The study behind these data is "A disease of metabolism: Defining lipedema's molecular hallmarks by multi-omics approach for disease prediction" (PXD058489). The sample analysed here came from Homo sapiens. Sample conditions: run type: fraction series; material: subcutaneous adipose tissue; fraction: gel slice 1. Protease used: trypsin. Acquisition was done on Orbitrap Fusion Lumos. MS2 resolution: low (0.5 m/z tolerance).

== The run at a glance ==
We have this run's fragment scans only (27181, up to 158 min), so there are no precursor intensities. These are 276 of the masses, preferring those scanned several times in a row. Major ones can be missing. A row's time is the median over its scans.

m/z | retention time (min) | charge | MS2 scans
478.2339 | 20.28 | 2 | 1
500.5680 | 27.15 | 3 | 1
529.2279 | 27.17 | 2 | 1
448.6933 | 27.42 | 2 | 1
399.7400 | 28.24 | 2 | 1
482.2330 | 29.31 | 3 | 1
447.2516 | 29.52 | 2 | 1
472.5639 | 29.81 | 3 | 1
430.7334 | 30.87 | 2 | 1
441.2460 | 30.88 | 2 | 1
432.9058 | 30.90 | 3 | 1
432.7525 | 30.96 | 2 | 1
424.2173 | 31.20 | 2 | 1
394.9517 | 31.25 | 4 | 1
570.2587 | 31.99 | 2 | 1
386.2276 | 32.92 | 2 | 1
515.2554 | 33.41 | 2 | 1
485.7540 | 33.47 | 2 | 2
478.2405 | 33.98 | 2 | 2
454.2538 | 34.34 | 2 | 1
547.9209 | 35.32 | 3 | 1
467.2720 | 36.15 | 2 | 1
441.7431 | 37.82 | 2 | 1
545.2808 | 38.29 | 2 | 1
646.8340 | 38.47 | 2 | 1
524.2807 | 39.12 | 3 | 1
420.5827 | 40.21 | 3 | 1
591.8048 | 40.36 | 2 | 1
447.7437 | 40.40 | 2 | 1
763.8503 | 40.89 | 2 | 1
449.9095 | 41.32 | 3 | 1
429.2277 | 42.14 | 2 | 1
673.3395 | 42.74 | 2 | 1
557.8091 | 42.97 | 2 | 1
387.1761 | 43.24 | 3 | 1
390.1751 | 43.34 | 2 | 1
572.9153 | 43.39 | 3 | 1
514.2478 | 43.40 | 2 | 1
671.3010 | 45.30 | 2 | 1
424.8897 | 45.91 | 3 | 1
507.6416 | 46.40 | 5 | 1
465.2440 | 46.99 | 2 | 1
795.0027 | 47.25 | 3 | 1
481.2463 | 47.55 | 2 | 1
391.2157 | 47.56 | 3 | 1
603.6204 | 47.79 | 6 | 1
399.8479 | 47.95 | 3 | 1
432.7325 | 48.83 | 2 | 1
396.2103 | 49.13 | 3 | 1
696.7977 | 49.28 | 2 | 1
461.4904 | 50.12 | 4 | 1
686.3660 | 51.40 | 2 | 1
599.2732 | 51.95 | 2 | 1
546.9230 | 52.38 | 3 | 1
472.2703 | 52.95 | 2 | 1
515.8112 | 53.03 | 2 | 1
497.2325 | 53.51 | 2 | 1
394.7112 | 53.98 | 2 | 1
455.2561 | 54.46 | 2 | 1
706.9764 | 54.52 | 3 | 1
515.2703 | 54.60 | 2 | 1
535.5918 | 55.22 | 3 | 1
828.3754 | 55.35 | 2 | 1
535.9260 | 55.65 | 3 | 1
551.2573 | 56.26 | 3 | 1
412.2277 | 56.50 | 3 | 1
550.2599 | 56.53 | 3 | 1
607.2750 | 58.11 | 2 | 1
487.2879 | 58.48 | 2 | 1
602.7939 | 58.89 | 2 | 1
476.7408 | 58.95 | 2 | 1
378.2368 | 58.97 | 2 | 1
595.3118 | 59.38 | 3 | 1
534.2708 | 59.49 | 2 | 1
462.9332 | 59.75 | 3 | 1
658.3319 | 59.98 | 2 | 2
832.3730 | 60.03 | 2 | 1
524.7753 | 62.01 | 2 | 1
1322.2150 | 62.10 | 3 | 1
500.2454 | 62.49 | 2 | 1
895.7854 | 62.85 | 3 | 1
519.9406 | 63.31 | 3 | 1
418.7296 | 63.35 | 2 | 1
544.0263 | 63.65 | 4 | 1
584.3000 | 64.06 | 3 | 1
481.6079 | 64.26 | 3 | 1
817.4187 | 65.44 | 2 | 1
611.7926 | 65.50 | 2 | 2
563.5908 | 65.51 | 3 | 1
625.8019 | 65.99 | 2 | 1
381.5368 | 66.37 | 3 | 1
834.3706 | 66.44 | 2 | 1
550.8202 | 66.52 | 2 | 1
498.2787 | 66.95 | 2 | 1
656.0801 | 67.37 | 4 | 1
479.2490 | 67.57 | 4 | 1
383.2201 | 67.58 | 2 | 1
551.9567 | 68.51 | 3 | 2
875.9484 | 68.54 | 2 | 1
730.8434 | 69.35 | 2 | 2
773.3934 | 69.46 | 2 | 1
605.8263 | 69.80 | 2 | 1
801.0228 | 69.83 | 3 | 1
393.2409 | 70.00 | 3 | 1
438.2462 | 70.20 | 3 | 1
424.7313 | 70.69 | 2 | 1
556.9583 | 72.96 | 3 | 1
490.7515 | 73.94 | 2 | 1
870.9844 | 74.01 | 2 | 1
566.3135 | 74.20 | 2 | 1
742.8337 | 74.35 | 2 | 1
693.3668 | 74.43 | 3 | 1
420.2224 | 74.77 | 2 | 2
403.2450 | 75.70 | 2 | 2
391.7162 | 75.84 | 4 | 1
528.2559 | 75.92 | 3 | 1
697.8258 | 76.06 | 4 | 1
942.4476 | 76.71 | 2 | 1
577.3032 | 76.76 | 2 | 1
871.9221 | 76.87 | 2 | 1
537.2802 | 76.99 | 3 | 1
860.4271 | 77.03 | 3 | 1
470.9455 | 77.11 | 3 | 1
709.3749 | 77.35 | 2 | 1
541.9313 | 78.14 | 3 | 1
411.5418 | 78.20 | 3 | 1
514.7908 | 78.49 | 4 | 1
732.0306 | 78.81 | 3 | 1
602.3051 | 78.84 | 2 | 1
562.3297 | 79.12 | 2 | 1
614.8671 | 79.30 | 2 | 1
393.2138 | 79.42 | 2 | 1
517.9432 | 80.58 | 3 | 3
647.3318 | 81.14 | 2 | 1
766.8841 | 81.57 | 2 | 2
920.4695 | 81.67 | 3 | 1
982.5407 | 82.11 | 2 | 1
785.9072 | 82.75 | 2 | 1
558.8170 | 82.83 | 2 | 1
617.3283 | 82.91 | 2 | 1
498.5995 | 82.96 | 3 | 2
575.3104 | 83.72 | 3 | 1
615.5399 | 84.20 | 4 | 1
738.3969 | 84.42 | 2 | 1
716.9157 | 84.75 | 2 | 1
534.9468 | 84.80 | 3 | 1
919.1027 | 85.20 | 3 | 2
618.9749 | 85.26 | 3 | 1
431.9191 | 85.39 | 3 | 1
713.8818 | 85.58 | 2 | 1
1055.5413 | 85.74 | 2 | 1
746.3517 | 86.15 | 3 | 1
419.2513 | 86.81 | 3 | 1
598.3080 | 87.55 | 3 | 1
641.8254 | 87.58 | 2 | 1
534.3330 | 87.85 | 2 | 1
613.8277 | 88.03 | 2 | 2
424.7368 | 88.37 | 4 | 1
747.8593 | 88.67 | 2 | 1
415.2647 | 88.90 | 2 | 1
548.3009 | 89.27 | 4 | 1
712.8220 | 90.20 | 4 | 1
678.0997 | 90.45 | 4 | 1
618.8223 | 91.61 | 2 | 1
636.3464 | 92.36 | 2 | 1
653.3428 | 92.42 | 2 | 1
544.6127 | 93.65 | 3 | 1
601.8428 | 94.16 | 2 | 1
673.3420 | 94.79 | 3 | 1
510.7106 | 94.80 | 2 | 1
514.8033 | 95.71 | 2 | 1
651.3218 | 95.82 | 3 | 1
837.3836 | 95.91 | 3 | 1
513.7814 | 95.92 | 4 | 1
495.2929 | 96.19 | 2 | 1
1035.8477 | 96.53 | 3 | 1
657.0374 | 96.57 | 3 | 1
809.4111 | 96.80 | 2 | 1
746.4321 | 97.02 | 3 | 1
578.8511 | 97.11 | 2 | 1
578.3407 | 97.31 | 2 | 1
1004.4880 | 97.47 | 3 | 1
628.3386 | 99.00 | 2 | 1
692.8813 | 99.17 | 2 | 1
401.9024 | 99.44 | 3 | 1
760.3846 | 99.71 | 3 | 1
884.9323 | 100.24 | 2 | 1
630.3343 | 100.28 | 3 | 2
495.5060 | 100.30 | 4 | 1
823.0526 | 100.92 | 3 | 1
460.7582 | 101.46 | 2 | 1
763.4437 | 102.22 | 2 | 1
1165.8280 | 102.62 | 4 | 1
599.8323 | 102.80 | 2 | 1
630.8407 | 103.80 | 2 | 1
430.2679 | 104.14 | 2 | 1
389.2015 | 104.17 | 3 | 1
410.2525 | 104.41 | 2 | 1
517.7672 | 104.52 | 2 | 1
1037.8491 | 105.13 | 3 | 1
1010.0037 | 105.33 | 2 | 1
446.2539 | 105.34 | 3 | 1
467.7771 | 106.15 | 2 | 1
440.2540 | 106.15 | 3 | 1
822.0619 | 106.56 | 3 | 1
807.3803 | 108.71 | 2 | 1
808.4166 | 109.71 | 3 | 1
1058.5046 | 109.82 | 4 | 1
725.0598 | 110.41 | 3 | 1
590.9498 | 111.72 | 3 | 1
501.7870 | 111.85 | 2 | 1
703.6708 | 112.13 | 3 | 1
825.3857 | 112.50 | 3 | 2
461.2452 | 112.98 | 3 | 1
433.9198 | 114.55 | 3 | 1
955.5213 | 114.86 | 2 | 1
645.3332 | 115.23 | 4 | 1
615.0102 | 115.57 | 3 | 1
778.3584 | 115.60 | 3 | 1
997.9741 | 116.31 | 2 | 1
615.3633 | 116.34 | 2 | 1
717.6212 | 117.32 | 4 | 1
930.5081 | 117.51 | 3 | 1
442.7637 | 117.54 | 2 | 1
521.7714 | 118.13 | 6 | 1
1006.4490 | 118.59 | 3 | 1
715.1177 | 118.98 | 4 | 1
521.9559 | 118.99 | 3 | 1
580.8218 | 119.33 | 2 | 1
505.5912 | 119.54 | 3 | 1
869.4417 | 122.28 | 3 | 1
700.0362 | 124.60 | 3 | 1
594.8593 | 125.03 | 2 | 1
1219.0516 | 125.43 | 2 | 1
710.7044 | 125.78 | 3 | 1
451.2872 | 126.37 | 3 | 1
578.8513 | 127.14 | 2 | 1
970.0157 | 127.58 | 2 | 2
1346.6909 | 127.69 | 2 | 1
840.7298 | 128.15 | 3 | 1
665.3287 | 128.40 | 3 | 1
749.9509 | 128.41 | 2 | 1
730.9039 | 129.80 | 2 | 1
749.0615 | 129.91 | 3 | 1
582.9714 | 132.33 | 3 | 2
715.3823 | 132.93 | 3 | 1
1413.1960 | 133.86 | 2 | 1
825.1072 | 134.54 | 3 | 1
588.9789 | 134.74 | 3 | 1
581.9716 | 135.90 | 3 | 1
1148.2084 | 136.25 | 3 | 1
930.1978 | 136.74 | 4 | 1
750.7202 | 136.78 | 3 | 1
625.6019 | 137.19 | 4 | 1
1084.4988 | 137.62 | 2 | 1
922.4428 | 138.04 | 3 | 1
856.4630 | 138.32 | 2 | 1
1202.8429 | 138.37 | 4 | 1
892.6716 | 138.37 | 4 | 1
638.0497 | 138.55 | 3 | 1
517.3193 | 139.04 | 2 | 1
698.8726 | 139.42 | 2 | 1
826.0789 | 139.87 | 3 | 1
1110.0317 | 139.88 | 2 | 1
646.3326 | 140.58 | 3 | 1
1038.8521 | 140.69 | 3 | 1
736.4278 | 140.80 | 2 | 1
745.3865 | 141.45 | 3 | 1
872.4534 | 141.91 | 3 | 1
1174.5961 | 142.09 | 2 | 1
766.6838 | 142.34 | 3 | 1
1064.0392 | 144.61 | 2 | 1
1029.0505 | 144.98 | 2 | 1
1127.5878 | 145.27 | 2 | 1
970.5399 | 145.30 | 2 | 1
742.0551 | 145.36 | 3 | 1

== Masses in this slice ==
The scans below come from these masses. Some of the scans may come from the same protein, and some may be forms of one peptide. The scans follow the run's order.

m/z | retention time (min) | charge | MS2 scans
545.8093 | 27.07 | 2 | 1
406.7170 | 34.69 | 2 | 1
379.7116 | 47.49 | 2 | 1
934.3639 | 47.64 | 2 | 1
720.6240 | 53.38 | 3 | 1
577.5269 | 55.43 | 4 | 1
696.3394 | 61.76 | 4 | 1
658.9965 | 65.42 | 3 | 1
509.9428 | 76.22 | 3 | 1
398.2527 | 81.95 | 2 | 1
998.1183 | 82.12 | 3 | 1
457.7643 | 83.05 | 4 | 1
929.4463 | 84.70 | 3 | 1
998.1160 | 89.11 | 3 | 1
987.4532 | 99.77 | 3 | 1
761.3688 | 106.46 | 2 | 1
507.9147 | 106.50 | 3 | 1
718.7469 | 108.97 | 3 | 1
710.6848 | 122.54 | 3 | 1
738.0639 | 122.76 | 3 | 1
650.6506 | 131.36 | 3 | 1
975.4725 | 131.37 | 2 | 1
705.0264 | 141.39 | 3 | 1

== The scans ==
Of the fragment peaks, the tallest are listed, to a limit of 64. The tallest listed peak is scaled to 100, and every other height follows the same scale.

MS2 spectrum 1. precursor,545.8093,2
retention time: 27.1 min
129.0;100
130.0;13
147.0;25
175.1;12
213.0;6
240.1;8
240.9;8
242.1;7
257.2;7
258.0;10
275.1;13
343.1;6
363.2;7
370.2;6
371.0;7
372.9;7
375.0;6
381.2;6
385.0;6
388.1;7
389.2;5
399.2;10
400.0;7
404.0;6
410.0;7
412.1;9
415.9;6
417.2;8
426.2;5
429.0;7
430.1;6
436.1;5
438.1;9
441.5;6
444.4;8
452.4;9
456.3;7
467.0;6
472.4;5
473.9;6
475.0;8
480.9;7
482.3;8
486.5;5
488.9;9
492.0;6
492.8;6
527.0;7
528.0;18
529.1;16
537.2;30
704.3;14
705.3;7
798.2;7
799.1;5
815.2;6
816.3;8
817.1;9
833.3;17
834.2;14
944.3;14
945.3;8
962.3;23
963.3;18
Identified fragments: 129.0 (y1-H2O); 147.0 (y1); 240.1 (b2-H2O); 258.0 (b2); 275.1 (y2); 388.1 (y3); 417.2 (y8++); 426.2 (b4-H2O); 527.0 (b5-H2O); 528.0 (b5-NH3); 704.3 (y7); 705.3 (y7 13C); 798.2 (b8-H2O); 816.3 (b8); 833.3 (y8); 944.3 (b9); 962.3 (y9)
Possible identities: {"KEEGTGTLKK": "99%"}
From: Talin-2 (TLN2, Q9Y4G6)

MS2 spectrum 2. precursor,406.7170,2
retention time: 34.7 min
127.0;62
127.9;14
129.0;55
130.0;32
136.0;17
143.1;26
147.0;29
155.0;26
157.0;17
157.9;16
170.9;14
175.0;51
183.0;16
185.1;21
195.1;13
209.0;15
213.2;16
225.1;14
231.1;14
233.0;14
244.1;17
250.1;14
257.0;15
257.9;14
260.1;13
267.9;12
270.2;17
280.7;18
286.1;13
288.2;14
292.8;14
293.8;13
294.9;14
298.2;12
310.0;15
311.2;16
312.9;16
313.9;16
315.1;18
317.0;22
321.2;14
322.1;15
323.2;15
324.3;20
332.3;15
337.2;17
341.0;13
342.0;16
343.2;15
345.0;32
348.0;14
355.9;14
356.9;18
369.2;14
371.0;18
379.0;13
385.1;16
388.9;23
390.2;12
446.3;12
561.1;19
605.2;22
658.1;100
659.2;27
Identified fragments: 129.0 (y1-H2O); 143.1 (a2); 147.0 (y1); 170.9 (b2); 244.1 (y2); 286.1 (b3)
Possible identities: {"VADWPPK": "35%", "QQQSPPK": "20%"}
Another sequence also explains some of the peaks.

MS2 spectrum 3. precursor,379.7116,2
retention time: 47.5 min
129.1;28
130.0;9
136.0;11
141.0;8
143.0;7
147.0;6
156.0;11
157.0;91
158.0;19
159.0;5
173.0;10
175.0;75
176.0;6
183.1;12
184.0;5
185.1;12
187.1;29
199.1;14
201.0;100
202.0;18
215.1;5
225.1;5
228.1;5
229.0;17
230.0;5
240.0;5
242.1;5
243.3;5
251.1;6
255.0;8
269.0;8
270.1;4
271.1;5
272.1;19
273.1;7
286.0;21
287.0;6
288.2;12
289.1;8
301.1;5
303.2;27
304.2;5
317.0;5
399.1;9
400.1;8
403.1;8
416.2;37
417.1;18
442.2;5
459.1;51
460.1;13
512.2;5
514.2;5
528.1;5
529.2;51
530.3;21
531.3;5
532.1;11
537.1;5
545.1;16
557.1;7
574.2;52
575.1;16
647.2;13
Identified fragments: 157.0 (y1-H2O); 175.0 (y1); 255.0 (y2-NH3); 272.1 (y2); 317.0 (b3); 399.1 (b4-NH3); 416.2 (b4); 442.2 (y4); 529.2 (y5); 530.3 (y5 13C)
Possible identities: {"QTSVAPR": "70%", "DGGLQLR": "5%"}
Another sequence also explains some of the peaks.
From: Inhibitor of nuclear factor kappa-B kinase subunit epsilon (IKBKE, Q14164), if the peptide is right

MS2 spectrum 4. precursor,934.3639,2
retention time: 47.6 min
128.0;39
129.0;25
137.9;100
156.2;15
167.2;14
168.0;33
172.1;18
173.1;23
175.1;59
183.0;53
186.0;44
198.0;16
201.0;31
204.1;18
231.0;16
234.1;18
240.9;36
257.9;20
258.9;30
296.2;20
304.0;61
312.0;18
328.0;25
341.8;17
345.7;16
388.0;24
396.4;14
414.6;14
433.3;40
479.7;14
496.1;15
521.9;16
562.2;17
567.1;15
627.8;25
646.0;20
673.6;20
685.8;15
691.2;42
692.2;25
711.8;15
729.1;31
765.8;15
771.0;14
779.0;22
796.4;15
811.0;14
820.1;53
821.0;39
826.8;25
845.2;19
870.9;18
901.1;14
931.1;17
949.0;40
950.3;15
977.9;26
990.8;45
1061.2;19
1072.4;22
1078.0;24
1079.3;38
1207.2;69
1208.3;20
Identified fragments: 173.1 (a2); 175.1 (y1); 183.0 (b2-H2O); 201.0 (b2); 304.0 (y2); 312.0 (b3-H2O); 433.3 (y3); 562.2 (y4); 691.2 (y5); 820.1 (y6); 901.1 (b8-H2O); 949.0 (y7); 1061.2 (y8-NH3); 1207.2 (y9); 1208.3 (y9 13C)
Possible identities: {"VTEDSEEEEEEEEER": "99%"}
From: Fibulin-2 (FBLN2, P98095)

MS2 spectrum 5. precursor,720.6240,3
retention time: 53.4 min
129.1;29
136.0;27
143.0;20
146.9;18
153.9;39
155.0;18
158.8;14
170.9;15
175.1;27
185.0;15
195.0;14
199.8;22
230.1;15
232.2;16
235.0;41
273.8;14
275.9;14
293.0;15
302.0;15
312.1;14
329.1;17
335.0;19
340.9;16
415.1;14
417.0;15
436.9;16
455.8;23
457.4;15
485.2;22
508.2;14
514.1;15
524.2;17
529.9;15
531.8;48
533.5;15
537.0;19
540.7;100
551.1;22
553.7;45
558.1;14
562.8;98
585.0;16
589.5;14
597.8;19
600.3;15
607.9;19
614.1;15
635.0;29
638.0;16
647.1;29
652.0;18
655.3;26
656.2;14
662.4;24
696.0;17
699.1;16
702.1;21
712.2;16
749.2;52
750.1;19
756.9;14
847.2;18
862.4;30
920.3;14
Identified fragments: 146.9 (y1); 235.0 (b2); 335.0 (y3); 436.9 (b4); 537.0 (y5); 652.0 (y6); 749.2 (y7); 750.1 (y7 13C); 862.4 (y15++)
Possible identities: {"SM(ox)SDPDQDFDKEPDSDSTK": "99%"}
From: Serine/threonine-protein kinase MRCK beta (CDC42BPB, Q9Y5S2)

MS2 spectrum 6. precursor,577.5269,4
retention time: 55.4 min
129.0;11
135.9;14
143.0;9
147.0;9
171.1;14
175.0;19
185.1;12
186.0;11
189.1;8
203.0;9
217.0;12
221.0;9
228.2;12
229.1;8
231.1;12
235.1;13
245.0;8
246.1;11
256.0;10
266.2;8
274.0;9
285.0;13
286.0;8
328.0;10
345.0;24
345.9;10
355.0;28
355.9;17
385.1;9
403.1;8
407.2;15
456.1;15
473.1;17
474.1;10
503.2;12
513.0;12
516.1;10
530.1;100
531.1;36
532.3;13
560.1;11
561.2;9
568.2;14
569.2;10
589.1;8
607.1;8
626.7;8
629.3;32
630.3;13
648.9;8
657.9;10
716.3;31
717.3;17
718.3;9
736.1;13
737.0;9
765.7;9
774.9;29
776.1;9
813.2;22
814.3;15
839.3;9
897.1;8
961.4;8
Identified fragments: 143.0 (a2); 171.1 (b2); 175.0 (y1); 246.1 (y2); 345.0 (y3); 407.2 (y8++); 456.1 (y4-NH3 or b13+++); 473.1 (y4); 516.1 (b5); 530.1 (y5); 531.1 (y5 13C); 629.3 (y6); 630.3 (y6 13C); 657.9 (y12++); 716.3 (y7); 717.3 (y7 13C); 774.9 (y14++); 813.2 (y8); 814.3 (y8 13C)
Possible identities: {"IGN(deam)TEDGAPHKEDEPSVGQVAR": "55%", "IGNTEDGAPHKEDEPSVGQ(deam)VAR": "15%"}
These differ only in where the modification sits.
From: (E3-independent) E2 ubiquitin-conjugating enzyme (UBE2O, Q9C0C9), if the peptide is right

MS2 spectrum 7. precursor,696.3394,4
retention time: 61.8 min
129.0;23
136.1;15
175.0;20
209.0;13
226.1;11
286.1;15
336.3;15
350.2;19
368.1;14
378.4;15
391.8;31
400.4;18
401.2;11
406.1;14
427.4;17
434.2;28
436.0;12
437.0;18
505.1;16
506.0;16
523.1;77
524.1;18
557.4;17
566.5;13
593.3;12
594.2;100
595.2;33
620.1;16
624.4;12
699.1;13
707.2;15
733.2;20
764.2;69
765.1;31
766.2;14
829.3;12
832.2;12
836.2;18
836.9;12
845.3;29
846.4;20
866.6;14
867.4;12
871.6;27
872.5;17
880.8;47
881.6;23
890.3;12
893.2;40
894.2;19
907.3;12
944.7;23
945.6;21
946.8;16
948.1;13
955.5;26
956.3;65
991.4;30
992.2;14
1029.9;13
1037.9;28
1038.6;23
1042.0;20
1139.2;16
Identified fragments: 129.0 (b2); 136.1 (imm Y); 175.0 (y1); 226.1 (b3); 286.1 (y2-NH3); 350.2 (b8++); 406.1 (a5); 434.2 (b5); 505.1 (b6 or y4-H2O); 523.1 (y4); 524.1 (y4 13C); 594.2 (y5); 595.2 (y5 13C); 707.2 (y6); 764.2 (y7 or y14++); 829.3 (y23+++); 845.3 (b17++); 880.8 (b18++); 893.2 (y8); 894.2 (y8 13C); 907.3 (y16++); 956.3 (y17++); 991.4 (y18++); 1037.9 (b21++); 1042.0 (y19++); 1139.2 (y21++)
Possible identities: {"AGPAHAGHTAPMRPSYSAQEGLAGYQR as its M+1 isotope": "90%"}
From: Tensin-1 (TNS1, Q9HBL0)

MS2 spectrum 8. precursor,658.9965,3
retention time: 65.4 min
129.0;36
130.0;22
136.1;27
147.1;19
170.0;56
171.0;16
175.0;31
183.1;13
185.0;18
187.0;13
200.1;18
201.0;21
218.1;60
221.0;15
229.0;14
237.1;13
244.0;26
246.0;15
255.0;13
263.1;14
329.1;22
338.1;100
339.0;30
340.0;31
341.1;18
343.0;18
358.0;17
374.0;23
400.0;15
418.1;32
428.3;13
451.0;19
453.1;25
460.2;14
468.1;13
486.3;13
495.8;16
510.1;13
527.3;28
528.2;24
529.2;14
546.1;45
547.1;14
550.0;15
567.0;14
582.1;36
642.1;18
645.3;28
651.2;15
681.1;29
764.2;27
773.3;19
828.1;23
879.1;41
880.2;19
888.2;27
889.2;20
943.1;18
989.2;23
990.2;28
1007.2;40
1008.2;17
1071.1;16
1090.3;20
Identified fragments: 129.0 (y1-H2O); 147.1 (y1); 187.0 (b2); 200.1 (y2-H2O); 218.1 (y2); 329.1 (y3-H2O); 340.0 (b3-H2O); 358.0 (b3); 400.0 (y4-H2O); 418.1 (y4); 468.1 (b4-H2O); 546.1 (y5); 547.1 (y5 13C); 642.1 (b6); 645.3 (y6); 773.3 (y7); 879.1 (b17++); 888.2 (y8); 889.2 (y8 13C); 989.2 (y9); 1090.3 (y10)
Possible identities: {"EGK(carb)QVGSGVTTDQVQAEAK": "90%"}
From: Immunoglobulin heavy constant mu (IGHM, P01871) (or a close relative)

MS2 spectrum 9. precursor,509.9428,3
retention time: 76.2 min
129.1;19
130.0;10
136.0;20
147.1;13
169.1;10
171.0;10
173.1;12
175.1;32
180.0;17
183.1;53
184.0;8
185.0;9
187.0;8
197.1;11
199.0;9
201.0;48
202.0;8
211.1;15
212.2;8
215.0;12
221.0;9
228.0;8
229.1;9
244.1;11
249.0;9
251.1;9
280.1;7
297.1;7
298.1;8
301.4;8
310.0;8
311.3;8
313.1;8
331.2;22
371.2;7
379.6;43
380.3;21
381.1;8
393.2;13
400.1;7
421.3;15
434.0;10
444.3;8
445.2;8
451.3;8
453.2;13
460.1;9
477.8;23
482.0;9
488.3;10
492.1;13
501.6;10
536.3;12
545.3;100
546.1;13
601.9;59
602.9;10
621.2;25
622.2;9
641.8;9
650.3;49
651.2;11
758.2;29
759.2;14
Identified fragments: 175.1 (y1); 201.0 (a2); 211.1 (b2-H2O); 229.1 (b2); 298.1 (a3); 331.2 (y2); 381.1 (y6++); 421.3 (b4-H2O); 445.2 (y7++); 477.8 (b9++); 545.3 (y9++); 601.9 (y10++); 650.3 (y11++)
Possible identities: {"EVPISLEVSQDRR": "99%"}
From: Synemin (SYNM, O15061)

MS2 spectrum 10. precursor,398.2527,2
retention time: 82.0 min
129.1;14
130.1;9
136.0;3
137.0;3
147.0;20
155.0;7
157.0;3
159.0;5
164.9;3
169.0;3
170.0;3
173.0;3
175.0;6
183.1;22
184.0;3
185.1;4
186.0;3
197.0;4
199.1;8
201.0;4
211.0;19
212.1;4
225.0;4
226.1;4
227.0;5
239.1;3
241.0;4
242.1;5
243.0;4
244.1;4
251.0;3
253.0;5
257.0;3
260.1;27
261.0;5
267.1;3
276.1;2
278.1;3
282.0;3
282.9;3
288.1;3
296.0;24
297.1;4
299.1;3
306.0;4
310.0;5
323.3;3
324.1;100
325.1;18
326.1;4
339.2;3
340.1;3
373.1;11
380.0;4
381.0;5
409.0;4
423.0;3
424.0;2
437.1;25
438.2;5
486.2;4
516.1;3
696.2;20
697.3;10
Identified fragments: 129.1 (y1-H2O); 147.0 (y1); 227.0 (b2); 242.1 (y2-H2O); 260.1 (y2); 296.0 (a3); 306.0 (b3-H2O); 324.1 (b3); 373.1 (y3); 423.0 (b4)
Possible identities: {"EPPVIIK": "45%"}
From: Neurite extension and migration factor (NEXMIF, Q5QGS0), if the peptide is right

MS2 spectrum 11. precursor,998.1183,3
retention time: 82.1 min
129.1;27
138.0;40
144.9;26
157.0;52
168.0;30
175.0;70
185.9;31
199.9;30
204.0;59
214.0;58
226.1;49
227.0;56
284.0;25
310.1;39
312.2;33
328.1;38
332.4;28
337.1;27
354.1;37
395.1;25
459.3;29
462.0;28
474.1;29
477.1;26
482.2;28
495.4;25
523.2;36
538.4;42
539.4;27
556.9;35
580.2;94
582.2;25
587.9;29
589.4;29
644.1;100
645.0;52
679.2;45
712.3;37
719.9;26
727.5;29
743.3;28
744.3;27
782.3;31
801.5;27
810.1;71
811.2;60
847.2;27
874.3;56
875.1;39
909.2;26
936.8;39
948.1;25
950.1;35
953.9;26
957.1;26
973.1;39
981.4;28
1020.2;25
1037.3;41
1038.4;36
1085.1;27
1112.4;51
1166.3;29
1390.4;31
Identified fragments: 144.9 (b2); 175.0 (y1); 204.0 (a3); 312.2 (y2); 459.3 (y3); 644.1 (y5); 645.0 (y5 13C); 679.2 (y11++); 743.3 (y6); 874.3 (y7); 875.1 (y7 13C); 936.8 (y16++); 950.1 (y26+++); 973.1 (y8)
Possible identities: {"SGSSGPETFNVGSM(ox)PSPQQQVMVGQM(ox)HR": "90%"}
From: Talin-2 (TLN2, Q9Y4G6)

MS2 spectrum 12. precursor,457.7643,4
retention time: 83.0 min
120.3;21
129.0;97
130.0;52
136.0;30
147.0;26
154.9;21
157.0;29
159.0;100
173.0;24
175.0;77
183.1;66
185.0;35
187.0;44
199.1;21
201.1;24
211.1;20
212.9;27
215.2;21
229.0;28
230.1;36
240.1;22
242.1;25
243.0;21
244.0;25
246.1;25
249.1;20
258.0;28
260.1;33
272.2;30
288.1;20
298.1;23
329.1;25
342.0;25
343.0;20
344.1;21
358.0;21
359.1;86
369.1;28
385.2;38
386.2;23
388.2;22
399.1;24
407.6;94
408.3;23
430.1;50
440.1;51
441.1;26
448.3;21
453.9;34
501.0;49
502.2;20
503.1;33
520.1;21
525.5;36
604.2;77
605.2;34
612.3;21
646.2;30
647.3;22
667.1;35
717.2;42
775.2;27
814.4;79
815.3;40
Identified fragments: 157.0 (y1-H2O); 159.0 (imm W); 175.0 (y1); 212.9 (b2-NH3); 230.1 (b2); 342.0 (b3-NH3); 359.1 (b3); 407.6 (y7++); 501.0 (y8++); 503.1 (y4); 604.2 (y5); 605.2 (y5 13C); 717.2 (y6); 814.4 (y7); 815.3 (y7 13C)
Possible identities: {"TKEVLQEWPLTTVKR": "99%"}
From: Talin-2 (TLN2, Q9Y4G6)

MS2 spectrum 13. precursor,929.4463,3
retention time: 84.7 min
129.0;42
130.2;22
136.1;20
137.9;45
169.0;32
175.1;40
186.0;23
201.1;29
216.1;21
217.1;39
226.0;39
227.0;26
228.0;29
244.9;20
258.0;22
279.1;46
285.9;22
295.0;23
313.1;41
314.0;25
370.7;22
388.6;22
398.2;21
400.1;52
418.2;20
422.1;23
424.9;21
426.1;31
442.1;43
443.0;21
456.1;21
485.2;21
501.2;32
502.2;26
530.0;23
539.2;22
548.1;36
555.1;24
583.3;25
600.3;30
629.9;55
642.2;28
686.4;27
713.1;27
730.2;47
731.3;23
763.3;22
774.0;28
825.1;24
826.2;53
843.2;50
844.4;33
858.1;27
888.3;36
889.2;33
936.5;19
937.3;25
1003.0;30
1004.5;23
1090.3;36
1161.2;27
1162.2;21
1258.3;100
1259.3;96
Identified fragments: 175.1 (y1); 216.1 (b2); 285.9 (b3-NH3 or y2-NH3); 400.1 (y3); 422.1 (b8++); 485.2 (b5-H2O); 501.2 (y4); 629.9 (y12++ or y5); 713.1 (b7-NH3); 730.2 (b7); 731.3 (b7 13C); 774.0 (y7); 825.1 (b8-H2O); 843.2 (b8); 888.3 (y8); 1003.0 (y9); 1090.3 (y10); 1161.2 (y11); 1162.2 (y11 13C); 1258.3 (y12); 1259.3 (y12 13C)
Possible identities: {"SKSEANLIPSQEPFPASDNSGETPQR": "99%"}
From: Acetyl-CoA carboxylase 2 (ACACB, O00763)

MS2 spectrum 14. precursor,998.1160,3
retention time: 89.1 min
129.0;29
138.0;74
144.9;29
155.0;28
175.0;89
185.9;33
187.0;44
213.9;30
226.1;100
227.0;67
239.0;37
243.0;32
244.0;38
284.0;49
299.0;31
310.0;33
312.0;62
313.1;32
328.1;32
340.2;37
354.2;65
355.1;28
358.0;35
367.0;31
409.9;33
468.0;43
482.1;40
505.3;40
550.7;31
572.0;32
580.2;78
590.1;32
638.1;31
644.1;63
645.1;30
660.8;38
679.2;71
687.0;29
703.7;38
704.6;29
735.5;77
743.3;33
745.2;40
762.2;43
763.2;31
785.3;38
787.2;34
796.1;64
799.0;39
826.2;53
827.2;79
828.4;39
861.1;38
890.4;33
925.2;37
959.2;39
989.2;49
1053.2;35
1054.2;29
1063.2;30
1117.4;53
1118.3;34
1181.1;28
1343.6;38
The same precursor as scan 11, but 7 min later. A modification may sit on another residue here, which would move the fragments between the two sites. Recurring here: scan 11's b2, y1, y2, y5 and y6.
Identified fragments: 144.9 (b2); 175.0 (y1); 312.0 (y2); 358.0 (b5-H2O); 644.1 (y5); 645.1 (y5 13C); 660.8 (b14-H2O++); 687.0 (y11++); 743.3 (y6); 762.2 (b16++); 890.4 (y7); 1117.4 (y9); 1118.3 (y9 13C)
Possible identities: {"SGSSGPETFNVGSMPSPQQQVM(ox)VGQM(ox)HR": "90%"}
From: Talin-2 (TLN2, Q9Y4G6)

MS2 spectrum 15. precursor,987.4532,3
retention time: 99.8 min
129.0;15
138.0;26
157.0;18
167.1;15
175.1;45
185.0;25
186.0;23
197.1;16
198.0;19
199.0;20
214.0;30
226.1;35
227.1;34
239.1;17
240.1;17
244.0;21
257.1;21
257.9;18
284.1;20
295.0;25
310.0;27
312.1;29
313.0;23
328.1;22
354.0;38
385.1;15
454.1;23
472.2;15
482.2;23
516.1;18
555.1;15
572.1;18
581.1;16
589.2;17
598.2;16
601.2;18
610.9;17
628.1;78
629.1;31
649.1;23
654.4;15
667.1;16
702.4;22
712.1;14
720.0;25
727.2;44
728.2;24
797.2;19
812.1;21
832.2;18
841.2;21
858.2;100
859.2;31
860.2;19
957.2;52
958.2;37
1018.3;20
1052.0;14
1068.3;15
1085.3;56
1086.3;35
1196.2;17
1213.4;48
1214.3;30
Relative to scan 14, the neutral mass is about 31.99 Da lighter. The peaks in common include that scan's y1 and y2. Shifted by that mass: scan 14's y7 to 858.2, y9 to 1085.3.
Identified fragments: 175.1 (y1); 295.0 (y2-NH3); 312.1 (y2); 628.1 (y5); 629.1 (y5 13C); 720.0 (y12++); 727.2 (y6); 728.2 (y6 13C); 812.1 (y14++); 832.2 (b9-H2O); 841.2 (y7-NH3); 858.2 (y7); 859.2 (y7 13C); 957.2 (y8); 958.2 (y8 13C); 1052.0 (b21++); 1068.3 (y9-NH3); 1085.3 (y9); 1086.3 (y9 13C); 1213.4 (y10); 1214.3 (y10 13C)
Possible identities: {"SGSSGPETFNVGSMPSPQQQVMVGQMHR": "90%"}
From: Talin-2 (TLN2, Q9Y4G6)

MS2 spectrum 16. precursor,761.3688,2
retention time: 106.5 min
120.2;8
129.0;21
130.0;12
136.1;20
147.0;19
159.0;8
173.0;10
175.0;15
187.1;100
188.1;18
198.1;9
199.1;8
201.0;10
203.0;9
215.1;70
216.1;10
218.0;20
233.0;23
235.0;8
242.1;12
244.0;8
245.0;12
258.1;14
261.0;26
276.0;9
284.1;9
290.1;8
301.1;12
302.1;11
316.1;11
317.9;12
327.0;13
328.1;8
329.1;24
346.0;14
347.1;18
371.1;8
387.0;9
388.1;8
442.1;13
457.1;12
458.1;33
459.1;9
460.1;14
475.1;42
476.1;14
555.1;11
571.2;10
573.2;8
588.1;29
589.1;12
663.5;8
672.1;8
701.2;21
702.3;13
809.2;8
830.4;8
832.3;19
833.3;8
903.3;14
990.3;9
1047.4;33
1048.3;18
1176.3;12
Identified fragments: 129.0 (y1-H2O); 147.0 (y1); 187.1 (a2); 201.0 (y2-NH3); 215.1 (b2); 218.0 (y2); 317.9 (a3); 329.1 (y3-H2O); 346.0 (b3); 347.1 (y3); 457.1 (b4-H2O); 458.1 (y4-NH3); 459.1 (y4-NH3 13C); 475.1 (y4); 476.1 (y4 13C); 571.2 (y5-NH3); 588.1 (y5); 589.1 (y5 13C); 672.1 (b7-H2O); 701.2 (y6); 702.3 (y6 13C); 832.3 (y7); 833.3 (y7 13C); 903.3 (y8); 990.3 (y9); 1047.4 (y10 or b10)
Possible identities: {"DVMEGSAMLIQEAK": "99%"}
From: Talin-2 (TLN2, Q9Y4G6)

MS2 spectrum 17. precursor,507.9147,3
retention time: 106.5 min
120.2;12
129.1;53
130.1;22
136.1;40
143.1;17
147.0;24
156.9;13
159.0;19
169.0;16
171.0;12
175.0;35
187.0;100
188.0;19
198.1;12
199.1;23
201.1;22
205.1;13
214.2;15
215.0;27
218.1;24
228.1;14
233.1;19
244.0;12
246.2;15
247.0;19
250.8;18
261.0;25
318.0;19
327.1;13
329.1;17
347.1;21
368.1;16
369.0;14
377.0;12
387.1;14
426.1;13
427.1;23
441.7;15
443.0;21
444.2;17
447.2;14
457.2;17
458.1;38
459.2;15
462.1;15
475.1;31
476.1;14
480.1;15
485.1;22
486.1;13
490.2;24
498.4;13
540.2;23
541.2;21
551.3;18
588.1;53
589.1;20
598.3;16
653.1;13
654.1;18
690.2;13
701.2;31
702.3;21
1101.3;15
Same neutral mass as scan 16, at another charge and at about the same time. Recurring here: that scan's b2, y1, y2, y3, y4 and y6.
Identified fragments: 129.1 (y1-H2O); 147.0 (y1); 187.0 (a2); 215.0 (b2); 218.1 (y2); 318.0 (a3); 329.1 (y3-H2O); 347.1 (y3); 458.1 (y4-NH3); 459.2 (y4-NH3 13C); 475.1 (y4); 588.1 (y5 or b11++); 690.2 (b7); 701.2 (y6)
Possible identities: {"DVMEGSAMLIQEAK": "99%"}
From: Talin-2 (TLN2, Q9Y4G6)

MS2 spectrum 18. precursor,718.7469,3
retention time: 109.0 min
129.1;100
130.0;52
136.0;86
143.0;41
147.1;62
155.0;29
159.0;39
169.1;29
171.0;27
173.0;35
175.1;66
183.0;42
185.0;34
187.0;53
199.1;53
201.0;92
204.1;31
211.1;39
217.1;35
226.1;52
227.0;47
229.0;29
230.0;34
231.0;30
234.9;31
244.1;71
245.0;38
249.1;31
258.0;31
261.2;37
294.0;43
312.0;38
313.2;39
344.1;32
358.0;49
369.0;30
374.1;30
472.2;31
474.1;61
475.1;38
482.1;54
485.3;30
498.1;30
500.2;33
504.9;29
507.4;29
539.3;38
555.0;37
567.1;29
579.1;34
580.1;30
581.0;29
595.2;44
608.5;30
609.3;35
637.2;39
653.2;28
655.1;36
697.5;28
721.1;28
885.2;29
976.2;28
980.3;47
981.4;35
Identified fragments: 147.1 (y1); 185.0 (b3++); 204.1 (y2); 261.2 (y3); 369.0 (b3); 374.1 (y4); 482.1 (b4); 498.1 (b9++); 507.4 (y10-H2O++); 595.2 (b5); 976.2 (b19++)
Possible identities: {"RVLLLGSQQAGTTLNLDLGGK": "99%"}
From: Integrin alpha-IIb (ITGA2B, P08514)

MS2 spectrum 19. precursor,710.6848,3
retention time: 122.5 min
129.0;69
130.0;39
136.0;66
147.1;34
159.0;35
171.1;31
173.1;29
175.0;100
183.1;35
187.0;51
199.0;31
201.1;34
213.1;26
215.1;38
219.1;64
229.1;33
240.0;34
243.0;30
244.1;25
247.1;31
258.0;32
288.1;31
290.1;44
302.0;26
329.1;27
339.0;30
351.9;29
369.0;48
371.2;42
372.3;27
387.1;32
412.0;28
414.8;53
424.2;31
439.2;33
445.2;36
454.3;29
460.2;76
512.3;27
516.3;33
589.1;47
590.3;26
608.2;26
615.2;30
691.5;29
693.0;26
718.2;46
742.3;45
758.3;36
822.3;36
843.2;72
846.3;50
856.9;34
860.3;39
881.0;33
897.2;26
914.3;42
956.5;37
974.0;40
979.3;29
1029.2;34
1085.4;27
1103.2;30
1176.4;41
Identified fragments: 171.1 (a2); 175.0 (y1); 199.0 (b2); 290.1 (y2); 460.2 (y4); 589.1 (y5); 615.2 (b6); 718.2 (y6); 758.3 (y13++); 843.2 (b8); 846.3 (y7); 914.3 (b9)
Possible identities: {"TPM(ox)GIVLDALEQQEEGIN(deam)R": "95%"}
From: PRA1 family protein 3 (ARL6IP5, O75915)

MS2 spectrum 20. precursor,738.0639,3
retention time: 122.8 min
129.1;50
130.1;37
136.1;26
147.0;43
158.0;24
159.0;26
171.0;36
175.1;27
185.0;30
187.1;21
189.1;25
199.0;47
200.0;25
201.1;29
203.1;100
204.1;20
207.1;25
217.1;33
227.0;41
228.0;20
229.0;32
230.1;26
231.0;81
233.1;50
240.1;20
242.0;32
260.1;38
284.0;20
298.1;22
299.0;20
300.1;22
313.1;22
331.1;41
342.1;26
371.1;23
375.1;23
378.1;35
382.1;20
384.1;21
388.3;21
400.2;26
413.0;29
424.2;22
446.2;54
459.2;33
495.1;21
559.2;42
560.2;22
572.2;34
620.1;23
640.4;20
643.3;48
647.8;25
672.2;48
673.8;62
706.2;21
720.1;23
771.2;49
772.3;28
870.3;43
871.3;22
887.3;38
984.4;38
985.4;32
Identified fragments: 147.0 (y1); 171.0 (b2); 242.0 (b3); 260.1 (y2); 313.1 (b4); 331.1 (y3); 382.1 (b5-H2O); 400.2 (b5); 446.2 (y4); 495.1 (b6-H2O); 559.2 (y5); 672.2 (y6); 771.2 (b16++ or y7); 870.3 (y8); 871.3 (y8 13C); 887.3 (b10); 984.4 (b11)
Possible identities: {"LGAASLGSDDPETQVVLIN(deam)AIK": "99%"}
From: Talin-2 (TLN2, Q9Y4G6)

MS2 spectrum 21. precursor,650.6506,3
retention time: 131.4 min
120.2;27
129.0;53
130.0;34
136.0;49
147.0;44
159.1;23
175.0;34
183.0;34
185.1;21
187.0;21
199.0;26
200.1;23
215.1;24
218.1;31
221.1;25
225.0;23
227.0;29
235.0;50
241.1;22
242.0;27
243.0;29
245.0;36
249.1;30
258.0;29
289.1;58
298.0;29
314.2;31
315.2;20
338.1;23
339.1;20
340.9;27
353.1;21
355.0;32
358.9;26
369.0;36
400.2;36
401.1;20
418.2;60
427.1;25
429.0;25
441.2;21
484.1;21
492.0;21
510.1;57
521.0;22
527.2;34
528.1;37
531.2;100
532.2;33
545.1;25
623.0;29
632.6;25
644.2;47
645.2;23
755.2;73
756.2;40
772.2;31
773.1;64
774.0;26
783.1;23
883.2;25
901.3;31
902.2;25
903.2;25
Identified fragments: 129.0 (y1-H2O); 147.0 (y1); 183.0 (b2-NH3); 218.1 (y2); 289.1 (y3); 298.0 (b3-NH3); 418.2 (y4); 528.1 (b5-NH3); 531.2 (y5); 532.2 (y5 13C); 545.1 (b5); 644.2 (y6); 645.2 (y6 13C); 755.2 (b7-H2O); 756.2 (b7-H2O 13C); 773.1 (b7); 774.0 (b7 13C); 901.3 (y8)
Possible identities: {"QADETLDFEEQILEAAK": "99%"}
From: Talin-2 (TLN2, Q9Y4G6)

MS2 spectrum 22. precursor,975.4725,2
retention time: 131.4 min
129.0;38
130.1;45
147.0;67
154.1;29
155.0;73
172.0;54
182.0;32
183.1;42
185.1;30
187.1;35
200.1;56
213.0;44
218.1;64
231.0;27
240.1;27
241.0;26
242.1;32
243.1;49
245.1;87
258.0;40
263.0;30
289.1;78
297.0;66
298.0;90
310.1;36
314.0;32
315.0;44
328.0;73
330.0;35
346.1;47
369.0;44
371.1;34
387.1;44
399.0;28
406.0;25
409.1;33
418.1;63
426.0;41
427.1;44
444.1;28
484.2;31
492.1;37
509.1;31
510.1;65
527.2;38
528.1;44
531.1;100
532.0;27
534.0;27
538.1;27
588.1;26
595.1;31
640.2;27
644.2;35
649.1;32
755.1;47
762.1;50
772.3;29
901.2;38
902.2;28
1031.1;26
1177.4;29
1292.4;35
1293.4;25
Same neutral mass as scan 21, at another charge and at about the same time. Recurring here: that scan's y1, y2, y3, y4, y5 and y6.
Identified fragments: 129.0 (y1-H2O); 147.0 (y1); 172.0 (a2); 182.0 (b2-H2O); 200.1 (b2 or y2-H2O); 218.1 (y2); 289.1 (y3); 297.0 (b3-H2O); 298.0 (b3-NH3); 315.0 (b3); 418.1 (y4); 444.1 (b4); 528.1 (b5-NH3); 531.1 (y5); 532.0 (y5 13C); 640.2 (b6-H2O); 644.2 (y6); 772.3 (y7); 1177.4 (y10)
Possible identities: {"QADETLDFEEQILEAAK": "99%"}
From: Talin-2 (TLN2, Q9Y4G6)

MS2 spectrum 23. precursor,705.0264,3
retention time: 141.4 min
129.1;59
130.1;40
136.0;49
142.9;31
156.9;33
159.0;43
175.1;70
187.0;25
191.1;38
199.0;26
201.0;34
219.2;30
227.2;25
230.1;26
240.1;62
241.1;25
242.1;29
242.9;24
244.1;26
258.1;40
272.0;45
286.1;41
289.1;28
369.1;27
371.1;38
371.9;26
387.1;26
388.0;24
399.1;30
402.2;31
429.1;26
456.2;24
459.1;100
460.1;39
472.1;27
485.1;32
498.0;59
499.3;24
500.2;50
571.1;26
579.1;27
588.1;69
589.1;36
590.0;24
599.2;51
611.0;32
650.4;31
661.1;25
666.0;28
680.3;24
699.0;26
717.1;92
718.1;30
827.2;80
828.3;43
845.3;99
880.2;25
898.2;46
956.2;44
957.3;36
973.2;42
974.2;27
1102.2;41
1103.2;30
Identified fragments: 156.9 (y1-H2O); 175.1 (y1); 199.0 (b2); 230.1 (y4++); 289.1 (y2); 369.1 (b4-H2O); 387.1 (b4); 402.2 (y3); 459.1 (y4); 460.1 (y4 13C); 472.1 (a5); 500.2 (b5); 588.1 (y5); 599.2 (b6); 717.1 (y6); 718.1 (y6 13C); 827.2 (b8); 828.3 (b8 13C); 845.3 (y7); 880.2 (b9-H2O); 898.2 (b9); 973.2 (y8); 974.2 (y8 13C); 1102.2 (y9); 1103.2 (y9 13C)
Possible identities: {"TPMGIVLDALEQQEEGINR": "99%"}
From: PRA1 family protein 3 (ARL6IP5, O75915)

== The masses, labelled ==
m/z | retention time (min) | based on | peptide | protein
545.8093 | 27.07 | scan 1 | KEEGTGTLKK | TLN2
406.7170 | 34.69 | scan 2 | VADWPPK (only a guess) | -
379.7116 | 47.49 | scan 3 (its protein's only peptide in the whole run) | QTSVAPR (uncertain) | IKBKE, if the peptide is right (rests on one peptide)
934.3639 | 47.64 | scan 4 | VTEDSEEEEEEEEER | FBLN2
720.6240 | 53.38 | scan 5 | SM(ox)SDPDQDFDKEPDSDSTK | CDC42BPB
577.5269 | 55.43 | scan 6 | IGN(deam)TEDGAPHKEDEPSVGQVAR (uncertain) | UBE2O, if the peptide is right
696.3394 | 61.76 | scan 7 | AGPAHAGHTAPMRPSYSAQEGLAGYQR as its M+1 isotope | TNS1
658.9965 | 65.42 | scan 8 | EGK(carb)QVGSGVTTDQVQAEAK | IGHM (or a close relative)
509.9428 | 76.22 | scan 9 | EVPISLEVSQDRR | SYNM
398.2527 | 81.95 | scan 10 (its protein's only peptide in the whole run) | EPPVIIK (only a guess) | NEXMIF, if the peptide is right (rests on one peptide)
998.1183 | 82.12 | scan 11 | SGSSGPETFNVGSM(ox)PSPQQQVMVGQM(ox)HR | TLN2
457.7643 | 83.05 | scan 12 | TKEVLQEWPLTTVKR | TLN2
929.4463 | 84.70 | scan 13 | SKSEANLIPSQEPFPASDNSGETPQR | ACACB
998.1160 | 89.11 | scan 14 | SGSSGPETFNVGSMPSPQQQVM(ox)VGQM(ox)HR | TLN2
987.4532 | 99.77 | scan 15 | SGSSGPETFNVGSMPSPQQQVMVGQMHR | TLN2
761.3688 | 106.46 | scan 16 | DVMEGSAMLIQEAK | TLN2
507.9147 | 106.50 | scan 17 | DVMEGSAMLIQEAK | TLN2
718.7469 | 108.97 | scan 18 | RVLLLGSQQAGTTLNLDLGGK | ITGA2B
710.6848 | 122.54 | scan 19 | TPM(ox)GIVLDALEQQEEGIN(deam)R | ARL6IP5
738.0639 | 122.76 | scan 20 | LGAASLGSDDPETQVVLIN(deam)AIK | TLN2
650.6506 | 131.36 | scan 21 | QADETLDFEEQILEAAK | TLN2
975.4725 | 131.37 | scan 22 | QADETLDFEEQILEAAK | TLN2
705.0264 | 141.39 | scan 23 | TPMGIVLDALEQQEEGINR | ARL6IP5

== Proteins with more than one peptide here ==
- Scans 1, 11, 12, 14, 15, 16, 17, 20, 21 and 22: 6 peptides of Talin-2 (TLN2, Q9Y4G6). These scans cover residues 140-149, 347-361, 458-485, 1159-1172, 2065-2086 and 2335-2351 of its 2542 residues.